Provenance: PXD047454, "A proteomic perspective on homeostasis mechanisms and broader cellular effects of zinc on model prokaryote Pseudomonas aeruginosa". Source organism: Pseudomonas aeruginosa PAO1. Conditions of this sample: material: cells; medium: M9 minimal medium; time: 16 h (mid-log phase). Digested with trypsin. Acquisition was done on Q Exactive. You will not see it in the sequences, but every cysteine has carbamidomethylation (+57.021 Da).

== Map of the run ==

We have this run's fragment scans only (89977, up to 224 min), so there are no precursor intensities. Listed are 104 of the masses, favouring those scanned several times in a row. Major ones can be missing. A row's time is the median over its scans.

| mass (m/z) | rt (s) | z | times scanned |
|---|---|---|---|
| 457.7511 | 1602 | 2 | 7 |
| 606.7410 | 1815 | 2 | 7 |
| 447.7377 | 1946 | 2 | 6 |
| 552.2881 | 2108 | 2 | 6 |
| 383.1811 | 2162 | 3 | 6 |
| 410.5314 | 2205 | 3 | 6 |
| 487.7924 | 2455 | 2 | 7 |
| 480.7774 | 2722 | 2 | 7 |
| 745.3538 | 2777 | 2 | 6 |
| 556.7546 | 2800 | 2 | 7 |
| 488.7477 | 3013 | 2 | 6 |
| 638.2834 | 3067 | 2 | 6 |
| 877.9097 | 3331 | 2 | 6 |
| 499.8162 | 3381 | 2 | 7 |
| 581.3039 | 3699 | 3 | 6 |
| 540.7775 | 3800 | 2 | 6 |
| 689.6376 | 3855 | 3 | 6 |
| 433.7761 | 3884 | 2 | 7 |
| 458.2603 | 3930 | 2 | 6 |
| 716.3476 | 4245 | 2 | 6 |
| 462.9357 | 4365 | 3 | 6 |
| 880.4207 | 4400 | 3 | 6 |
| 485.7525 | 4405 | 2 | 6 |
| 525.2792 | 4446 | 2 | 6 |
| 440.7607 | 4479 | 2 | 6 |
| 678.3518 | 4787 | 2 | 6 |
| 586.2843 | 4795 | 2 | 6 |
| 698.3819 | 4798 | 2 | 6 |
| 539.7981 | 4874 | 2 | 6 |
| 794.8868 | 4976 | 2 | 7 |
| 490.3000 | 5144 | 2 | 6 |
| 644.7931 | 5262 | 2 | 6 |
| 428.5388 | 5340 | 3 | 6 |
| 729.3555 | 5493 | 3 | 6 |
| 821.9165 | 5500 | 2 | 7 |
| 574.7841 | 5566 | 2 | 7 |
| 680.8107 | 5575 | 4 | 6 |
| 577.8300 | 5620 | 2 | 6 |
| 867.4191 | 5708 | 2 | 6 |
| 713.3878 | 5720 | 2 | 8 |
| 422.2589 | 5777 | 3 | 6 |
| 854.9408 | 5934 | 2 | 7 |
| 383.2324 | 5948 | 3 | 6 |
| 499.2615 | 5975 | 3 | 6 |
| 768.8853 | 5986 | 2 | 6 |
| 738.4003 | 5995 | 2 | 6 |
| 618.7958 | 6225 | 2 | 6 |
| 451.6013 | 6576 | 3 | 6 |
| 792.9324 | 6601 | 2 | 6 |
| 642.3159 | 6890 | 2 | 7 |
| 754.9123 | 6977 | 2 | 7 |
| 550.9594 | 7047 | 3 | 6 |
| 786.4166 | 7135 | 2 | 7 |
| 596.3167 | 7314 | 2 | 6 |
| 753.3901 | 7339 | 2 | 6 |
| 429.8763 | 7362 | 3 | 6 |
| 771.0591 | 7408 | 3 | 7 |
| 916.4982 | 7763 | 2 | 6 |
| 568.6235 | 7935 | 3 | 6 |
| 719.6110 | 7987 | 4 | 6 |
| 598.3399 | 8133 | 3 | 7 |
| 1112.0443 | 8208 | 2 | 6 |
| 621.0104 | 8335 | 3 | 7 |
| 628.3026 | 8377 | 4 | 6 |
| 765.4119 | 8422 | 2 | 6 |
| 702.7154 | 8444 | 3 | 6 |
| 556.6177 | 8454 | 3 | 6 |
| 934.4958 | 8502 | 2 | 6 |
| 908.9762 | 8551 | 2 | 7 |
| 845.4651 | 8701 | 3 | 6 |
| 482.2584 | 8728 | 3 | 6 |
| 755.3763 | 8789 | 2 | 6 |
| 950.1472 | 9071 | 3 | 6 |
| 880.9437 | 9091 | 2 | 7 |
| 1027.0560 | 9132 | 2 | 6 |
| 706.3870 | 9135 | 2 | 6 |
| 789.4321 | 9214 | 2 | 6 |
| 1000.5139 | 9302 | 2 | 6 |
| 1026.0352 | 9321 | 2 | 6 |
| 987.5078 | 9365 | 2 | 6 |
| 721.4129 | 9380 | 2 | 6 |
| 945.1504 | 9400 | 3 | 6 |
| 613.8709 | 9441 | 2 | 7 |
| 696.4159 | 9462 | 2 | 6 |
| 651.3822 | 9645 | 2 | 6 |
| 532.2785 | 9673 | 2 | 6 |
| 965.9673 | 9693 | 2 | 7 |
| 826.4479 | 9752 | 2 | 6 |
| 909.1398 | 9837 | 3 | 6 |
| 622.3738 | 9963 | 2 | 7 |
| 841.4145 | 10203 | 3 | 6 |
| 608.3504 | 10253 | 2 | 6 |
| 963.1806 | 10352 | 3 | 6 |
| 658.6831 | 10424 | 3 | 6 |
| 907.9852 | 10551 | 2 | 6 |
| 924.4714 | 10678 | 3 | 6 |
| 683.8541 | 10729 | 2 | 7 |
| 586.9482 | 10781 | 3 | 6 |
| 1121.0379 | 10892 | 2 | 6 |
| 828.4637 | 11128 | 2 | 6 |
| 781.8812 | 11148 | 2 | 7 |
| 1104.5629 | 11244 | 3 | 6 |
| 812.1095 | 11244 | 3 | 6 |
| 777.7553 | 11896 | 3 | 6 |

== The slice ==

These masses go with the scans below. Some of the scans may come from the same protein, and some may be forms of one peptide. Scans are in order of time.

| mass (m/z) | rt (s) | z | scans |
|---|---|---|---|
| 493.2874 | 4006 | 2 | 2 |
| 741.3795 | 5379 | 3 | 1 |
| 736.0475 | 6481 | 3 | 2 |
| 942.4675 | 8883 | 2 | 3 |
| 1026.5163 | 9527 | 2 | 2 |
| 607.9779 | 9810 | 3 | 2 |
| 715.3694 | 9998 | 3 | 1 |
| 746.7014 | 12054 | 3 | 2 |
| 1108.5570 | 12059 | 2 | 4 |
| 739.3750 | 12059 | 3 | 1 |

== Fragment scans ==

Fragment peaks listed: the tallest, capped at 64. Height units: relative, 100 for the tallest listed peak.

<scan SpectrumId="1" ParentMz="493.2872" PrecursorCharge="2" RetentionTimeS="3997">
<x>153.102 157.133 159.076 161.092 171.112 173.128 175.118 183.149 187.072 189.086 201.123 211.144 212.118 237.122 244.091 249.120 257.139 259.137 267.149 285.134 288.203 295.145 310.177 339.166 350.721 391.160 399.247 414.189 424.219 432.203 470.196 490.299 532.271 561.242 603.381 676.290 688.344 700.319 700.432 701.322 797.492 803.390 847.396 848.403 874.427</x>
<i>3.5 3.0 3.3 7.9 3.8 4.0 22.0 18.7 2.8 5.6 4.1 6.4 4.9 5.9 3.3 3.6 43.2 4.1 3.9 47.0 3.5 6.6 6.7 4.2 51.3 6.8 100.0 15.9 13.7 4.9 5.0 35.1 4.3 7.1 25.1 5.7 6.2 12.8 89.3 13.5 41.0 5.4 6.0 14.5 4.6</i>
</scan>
Identified fragments: a2 = 161.092, y1 = 175.118, PI-CO internal = 183.149, b2 = 189.086, PI internal = 211.144, y2-NH3 = 259.137, y6++ = 350.721, y7++ = 399.247, y4 = 490.299, y5 = 603.381, y6 = 700.432, y7 = 797.492
Candidate peptides:
* STPPITITR (very strong)
Source protein: Nucleoside diphosphate kinase regulator (rnk, Q9HTS6)
Likely also present: HFFENYK, 2+, precursor 492.73. Ions: b2 = 285.134, y2 = 310.177, y3 = 424.219, b3 = 432.203, b4 = 561.242, y6 = 847.396

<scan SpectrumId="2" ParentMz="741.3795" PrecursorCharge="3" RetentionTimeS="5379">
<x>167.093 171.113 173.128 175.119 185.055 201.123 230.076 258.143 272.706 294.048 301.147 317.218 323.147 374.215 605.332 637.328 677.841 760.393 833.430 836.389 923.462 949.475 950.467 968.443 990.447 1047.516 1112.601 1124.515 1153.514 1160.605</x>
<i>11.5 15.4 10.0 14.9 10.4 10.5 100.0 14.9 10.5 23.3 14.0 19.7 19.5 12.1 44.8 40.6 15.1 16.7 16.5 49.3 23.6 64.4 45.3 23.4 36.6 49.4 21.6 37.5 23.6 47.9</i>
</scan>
Identified fragments: y1 = 175.119, y12-CH4SO++ = 605.332, y12++ = 637.328, y7-CH4SO = 760.393, b8 = 836.389, y8 = 923.462, b9 = 949.475, y11-CH4SO = 1112.601
Candidate peptides:
* AQVVGHDEIPPGVVTM[Oxidation]NSTVR (weak)
Source protein: Nucleoside diphosphate kinase regulator (rnk, Q9HTS6), if the peptide is right

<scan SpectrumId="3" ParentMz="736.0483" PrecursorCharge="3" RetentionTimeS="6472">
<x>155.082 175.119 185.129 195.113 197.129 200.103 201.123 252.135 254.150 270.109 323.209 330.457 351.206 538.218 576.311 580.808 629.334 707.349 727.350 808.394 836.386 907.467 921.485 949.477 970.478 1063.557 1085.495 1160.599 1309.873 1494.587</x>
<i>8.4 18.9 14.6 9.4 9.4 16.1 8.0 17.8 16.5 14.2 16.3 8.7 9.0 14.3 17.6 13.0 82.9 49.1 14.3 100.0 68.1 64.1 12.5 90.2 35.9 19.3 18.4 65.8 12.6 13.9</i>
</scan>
Identified fragments: PG internal = 155.082, y1 = 175.119, PP internal = 195.113, b2 = 200.103, VT internal = 201.123, PPG internal = 252.135, PGV internal = 254.150, PPGV internal = 351.206, y5 = 576.311, y11++ = 580.808, y12++ = 629.334, b7 = 707.349, y7 = 808.394, b8 = 836.386, y8 = 907.467, a9 = 921.485, b9 = 949.477, y10 = 1063.557, y11 = 1160.599
Candidate peptides:
* AQVVGHDEIPPGVVTMNSTVR (very strong)
Source protein: Nucleoside diphosphate kinase regulator (rnk, Q9HTS6)

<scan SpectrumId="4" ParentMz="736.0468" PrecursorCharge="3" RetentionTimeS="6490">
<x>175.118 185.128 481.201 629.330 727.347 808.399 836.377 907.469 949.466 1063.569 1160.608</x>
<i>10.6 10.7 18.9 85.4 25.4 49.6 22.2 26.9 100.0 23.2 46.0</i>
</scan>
Same precursor as scan 3 and at about the same time. The peaks in common include scan 3's b8, b9, y1, y7, y8, y10, y11 and y12++.
Identified fragments: y1 = 175.118, y12++ = 629.330, y7 = 808.399, b8 = 836.377, y8 = 907.469, b9 = 949.466, y10 = 1063.569, y11 = 1160.608
Candidate peptides:
* AQVVGHDEIPPGVVTMNSTVR (strong)
Source protein: Nucleoside diphosphate kinase regulator (rnk, Q9HTS6)

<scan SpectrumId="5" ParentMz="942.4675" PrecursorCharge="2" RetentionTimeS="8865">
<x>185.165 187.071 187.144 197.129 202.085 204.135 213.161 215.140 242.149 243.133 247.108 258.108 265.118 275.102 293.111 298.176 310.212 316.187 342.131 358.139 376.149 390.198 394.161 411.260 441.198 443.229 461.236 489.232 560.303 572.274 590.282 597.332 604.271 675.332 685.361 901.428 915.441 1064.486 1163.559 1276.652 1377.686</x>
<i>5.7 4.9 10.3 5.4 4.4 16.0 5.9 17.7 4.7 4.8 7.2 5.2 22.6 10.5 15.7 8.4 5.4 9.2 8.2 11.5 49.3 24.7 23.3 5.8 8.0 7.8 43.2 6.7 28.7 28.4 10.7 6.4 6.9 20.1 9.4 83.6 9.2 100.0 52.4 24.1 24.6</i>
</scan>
Identified fragments: LV-CO internal = 185.165, GE internal = 187.071, TL-CO internal = 187.144, TL-H2O internal = 197.129, y2 = 204.135, LV internal = 213.161, TL internal = 215.140, AGE internal = 258.108, a2 = 265.118, b2-H2O = 275.102, b2 = 293.111, TLT-H2O internal = 298.176, TLT internal = 316.187, PED internal = 342.131, b3-H2O = 376.149, y4 = 390.198, b3 = 394.161, PEDV internal = 441.198, y5-H2O = 443.229, y5 = 461.236, b4-H2O = 489.232, y6 = 560.303, b5-H2O = 590.282, y7 = 675.332, y9 = 901.428, y10 = 1064.486, y11 = 1163.559, y12 = 1276.652, y13 = 1377.686
Candidate peptides:
* EYTLTLVYPEDVAGEGK (very strong)
Source protein: Nucleoside diphosphate kinase regulator (rnk, Q9HTS6)

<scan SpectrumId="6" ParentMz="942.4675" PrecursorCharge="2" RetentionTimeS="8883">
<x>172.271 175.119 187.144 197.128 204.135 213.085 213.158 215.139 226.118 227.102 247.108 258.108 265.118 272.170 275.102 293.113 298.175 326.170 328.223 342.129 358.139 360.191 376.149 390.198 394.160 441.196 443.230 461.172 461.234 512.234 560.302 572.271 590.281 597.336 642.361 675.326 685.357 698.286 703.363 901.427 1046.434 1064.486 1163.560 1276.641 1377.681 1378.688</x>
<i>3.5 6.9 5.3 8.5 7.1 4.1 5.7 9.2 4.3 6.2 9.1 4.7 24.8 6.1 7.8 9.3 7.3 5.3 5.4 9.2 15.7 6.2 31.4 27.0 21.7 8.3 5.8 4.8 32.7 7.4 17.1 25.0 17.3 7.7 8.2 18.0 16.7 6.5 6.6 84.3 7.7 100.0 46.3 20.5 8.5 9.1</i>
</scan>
Same precursor as scan 5 and at about the same time. Shared peaks include scan 5's y5, y6, y7, y9, y10, y11, y12 and y13.
Identified fragments: TL-CO internal = 187.144, TL-H2O internal = 197.128, y2 = 204.135, LV internal = 213.158, TL internal = 215.139, PE internal = 227.102, AGE internal = 258.108, a2 = 265.118, b2-H2O = 275.102, b2 = 293.113, LTL internal = 328.223, PED internal = 342.129, VYP internal = 360.191, b3-H2O = 376.149, y4 = 390.198, b3 = 394.160, PEDV internal = 441.196, y5 = 461.234, PEDVA internal = 512.234, y6 = 560.302, b5-H2O = 590.281, y7 = 675.326, b6-H2O = 703.363, y9 = 901.427, y10 = 1064.486, y11 = 1163.560, y12 = 1276.641, y13 = 1377.681, y13 isotope = 1378.688
Candidate peptides:
* EYTLTLVYPEDVAGEGK (very strong)
Source protein: Nucleoside diphosphate kinase regulator (rnk, Q9HTS6)

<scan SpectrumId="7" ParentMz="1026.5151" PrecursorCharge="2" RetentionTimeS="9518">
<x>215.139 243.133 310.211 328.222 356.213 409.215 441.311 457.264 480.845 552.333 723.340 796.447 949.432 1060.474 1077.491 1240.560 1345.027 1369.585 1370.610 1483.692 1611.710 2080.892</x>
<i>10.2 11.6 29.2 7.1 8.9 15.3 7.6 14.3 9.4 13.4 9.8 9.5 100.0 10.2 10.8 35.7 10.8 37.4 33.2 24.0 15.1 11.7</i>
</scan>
Identified fragments: b2 = 215.139, LE internal = 243.133, b3-H2O = 310.211, b3 = 328.222, y3 = 409.215, b4 = 441.311, TLLE internal = 457.264, b5-H2O = 552.333, y7 = 723.340, y9 = 949.432, y10-NH3 = 1060.474, y10 = 1077.491, y11 = 1240.560, y12 = 1369.585, y14 = 1611.710
Candidate peptides:
* LTLLEIEYQPEAAGDYAR (very strong)
Source protein: Nucleoside diphosphate kinase regulator (rnk, Q9HTS6)

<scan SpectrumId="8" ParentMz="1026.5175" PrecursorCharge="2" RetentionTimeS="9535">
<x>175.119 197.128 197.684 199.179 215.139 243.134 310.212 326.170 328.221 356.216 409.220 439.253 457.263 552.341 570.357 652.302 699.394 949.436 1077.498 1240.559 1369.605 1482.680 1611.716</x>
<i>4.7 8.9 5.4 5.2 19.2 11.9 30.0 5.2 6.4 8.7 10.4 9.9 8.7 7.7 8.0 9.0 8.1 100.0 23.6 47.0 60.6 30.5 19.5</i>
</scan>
Same precursor as scan 7 and at about the same time. Recurring here: scan 7's b2, b3, y3, y9, y10, y11, y12 and y14.
Identified fragments: y1 = 175.119, b2-H2O = 197.128, b2 = 215.139, LE internal = 243.134, b3-H2O = 310.212, b3 = 328.221, LLE internal = 356.216, y3 = 409.220, TLLE internal = 457.263, b5-H2O = 552.341, b5 = 570.357, y6 = 652.302, y9 = 949.436, y10 = 1077.498, y11 = 1240.559, y12 = 1369.605, y13 = 1482.680, y14 = 1611.716
Candidate peptides:
* LTLLEIEYQPEAAGDYAR (very strong)
Source protein: Nucleoside diphosphate kinase regulator (rnk, Q9HTS6)

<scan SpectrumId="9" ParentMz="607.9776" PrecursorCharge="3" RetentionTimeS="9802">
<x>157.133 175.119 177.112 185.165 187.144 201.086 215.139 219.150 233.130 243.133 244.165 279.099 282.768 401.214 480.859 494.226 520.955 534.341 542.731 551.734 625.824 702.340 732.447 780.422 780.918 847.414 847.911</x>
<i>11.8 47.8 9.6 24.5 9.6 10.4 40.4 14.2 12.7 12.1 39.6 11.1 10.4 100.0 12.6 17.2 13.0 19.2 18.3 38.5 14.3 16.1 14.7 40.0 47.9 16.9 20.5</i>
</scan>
Identified fragments: none
Candidate peptides: unknown

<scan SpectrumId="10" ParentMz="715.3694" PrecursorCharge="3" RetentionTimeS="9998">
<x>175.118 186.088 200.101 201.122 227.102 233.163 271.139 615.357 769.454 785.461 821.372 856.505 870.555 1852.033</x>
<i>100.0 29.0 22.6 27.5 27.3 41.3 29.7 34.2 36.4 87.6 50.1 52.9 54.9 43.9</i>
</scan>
Identified fragments: y1 = 175.118, QA internal = 200.101, PE internal = 227.102, y5 = 615.357, y7 = 785.461, b8 = 821.372, y8 = 856.505
Candidate peptides:
* IPSSAYSDPEQLAGLLQQAR (strong)
Source protein: DUF3509 domain-containing protein (PA1852, Q9I2P3)

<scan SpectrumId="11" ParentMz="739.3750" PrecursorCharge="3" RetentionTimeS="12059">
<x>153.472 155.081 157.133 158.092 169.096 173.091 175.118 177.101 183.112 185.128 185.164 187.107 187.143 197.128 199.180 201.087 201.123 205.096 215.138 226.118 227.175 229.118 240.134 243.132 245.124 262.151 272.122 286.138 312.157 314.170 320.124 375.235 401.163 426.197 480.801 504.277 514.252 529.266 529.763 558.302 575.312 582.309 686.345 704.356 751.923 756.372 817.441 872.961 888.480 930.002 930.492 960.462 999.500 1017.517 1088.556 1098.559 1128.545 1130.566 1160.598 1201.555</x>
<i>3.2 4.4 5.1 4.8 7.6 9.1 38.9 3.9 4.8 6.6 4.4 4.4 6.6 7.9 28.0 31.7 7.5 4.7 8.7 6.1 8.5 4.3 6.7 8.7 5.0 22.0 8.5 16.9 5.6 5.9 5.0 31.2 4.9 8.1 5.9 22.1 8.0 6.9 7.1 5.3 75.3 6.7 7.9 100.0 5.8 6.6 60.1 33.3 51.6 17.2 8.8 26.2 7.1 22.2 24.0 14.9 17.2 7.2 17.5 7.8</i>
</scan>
Identified fragments: GP internal = 155.081, AL-CO internal = 157.133, y1-NH3 = 158.092, PA internal = 169.096, AE-CO internal = 173.091, y1 = 175.118, FG-CO internal = 177.101, LS-H2O internal = 183.112, AL internal = 185.128, a2 = 199.180, AE internal = 201.087, LS internal = 201.123, FG internal = 205.096, LE-CO internal = 215.138, GPA internal = 226.118, b2 = 227.175, LD internal = 229.118, PAA internal = 240.134, LE internal = 243.132, y2-NH3 = 245.124, y2 = 262.151, AAE internal = 272.122, LDG internal = 286.138, EAL internal = 314.170, y3 = 375.235, DGLD internal = 401.163, y4 = 504.277, y5 = 575.312, y6-H2O = 686.345, y6 = 704.356, b7 = 756.372, y7 = 817.441, y8 = 888.480, b9 = 960.462, y9-H2O = 999.500, y9 = 1017.517, y10 = 1088.556, b11 = 1128.545
Candidate peptides:
* LLDGLDEFGPAAEALEAELSR (very strong)
Source protein: Nucleoside diphosphate kinase regulator (rnk, Q9HTS6)

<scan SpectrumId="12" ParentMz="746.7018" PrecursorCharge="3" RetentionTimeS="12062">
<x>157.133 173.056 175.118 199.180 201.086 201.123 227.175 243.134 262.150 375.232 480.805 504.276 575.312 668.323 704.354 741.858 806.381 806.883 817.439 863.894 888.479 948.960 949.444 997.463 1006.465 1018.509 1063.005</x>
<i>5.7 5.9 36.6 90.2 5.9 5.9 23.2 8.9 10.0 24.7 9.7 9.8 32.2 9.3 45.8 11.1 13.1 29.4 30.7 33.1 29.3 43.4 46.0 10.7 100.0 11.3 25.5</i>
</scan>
Relative to scan 11, this peptide measures about 21.98 Da heavier. Shared peaks include that scan's y1, y2, y3, y4, y5, y6, y7 and y8.
Identified fragments: DG internal = 173.056, y1 = 175.118, a2 = 199.180, EA internal = 201.086, LS internal = 201.123, b2 = 227.175, LE internal = 243.134, y2 = 262.150, y3 = 375.232, y4 = 504.276, y5 = 575.312, y13++ = 668.323, y6 = 704.354, y14++ = 741.858, y15++ = 806.381, y7 = 817.439, y16++ = 863.894, y8 = 888.479, y18++ = 948.960, y19-H2O++ = 997.463, y19++ = 1006.465, y20++ = 1063.005
Candidate peptides:
* LLDGLDEFGPAAEALEAELSR and a sodium ion in place of a proton (+21.982 Da), position not fixed by the fragments (strong)
Source protein: Nucleoside diphosphate kinase regulator (rnk, Q9HTS6)

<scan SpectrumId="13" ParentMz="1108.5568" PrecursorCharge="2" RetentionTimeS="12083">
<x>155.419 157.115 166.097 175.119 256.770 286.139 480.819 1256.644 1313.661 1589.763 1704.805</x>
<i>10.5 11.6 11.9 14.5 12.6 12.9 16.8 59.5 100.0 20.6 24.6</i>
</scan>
Identified fragments: y1 = 175.119, LDG internal = 286.139, y12 = 1256.644, y13 = 1313.661, y15 = 1589.763, y16 = 1704.805
Candidate peptides:
* LLDGLDEFGPAAEALEAELSR (strong)
Source protein: Nucleoside diphosphate kinase regulator (rnk, Q9HTS6)

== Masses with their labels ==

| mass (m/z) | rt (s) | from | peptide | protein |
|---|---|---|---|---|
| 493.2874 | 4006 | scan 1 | STPPITITR | rnk |
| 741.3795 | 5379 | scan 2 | AQVVGHDEIPPGVVTM[Oxidation]NSTVR (uncertain) | rnk, if the peptide is right |
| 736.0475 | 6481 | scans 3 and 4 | AQVVGHDEIPPGVVTMNSTVR | rnk |
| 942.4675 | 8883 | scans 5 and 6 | EYTLTLVYPEDVAGEGK | rnk |
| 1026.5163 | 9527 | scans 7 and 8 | LTLLEIEYQPEAAGDYAR | rnk |
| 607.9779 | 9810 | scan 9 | no label | - |
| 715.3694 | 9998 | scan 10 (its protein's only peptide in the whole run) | IPSSAYSDPEQLAGLLQQAR | DUF3509 domain-containing protein (Q9I2P3) (rests on one peptide) |
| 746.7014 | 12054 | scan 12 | LLDGLDEFGPAAEALEAELSR with a sodium ion in place of a proton (+21.982 Da) (unlocalised) | rnk |
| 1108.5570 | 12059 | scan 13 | LLDGLDEFGPAAEALEAELSR | rnk |
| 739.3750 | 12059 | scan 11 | LLDGLDEFGPAAEALEAELSR | rnk |

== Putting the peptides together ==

- Scans 1, 3, 4, 5, 6, 7, 8, 11, 12 and 13: 5 peptides of Nucleoside diphosphate kinase regulator (rnk, Q9HTS6). These scans cover residues 2-10, 19-60, 69-85 and 117-134 of its 134 residues. Scan 2 may belong here too.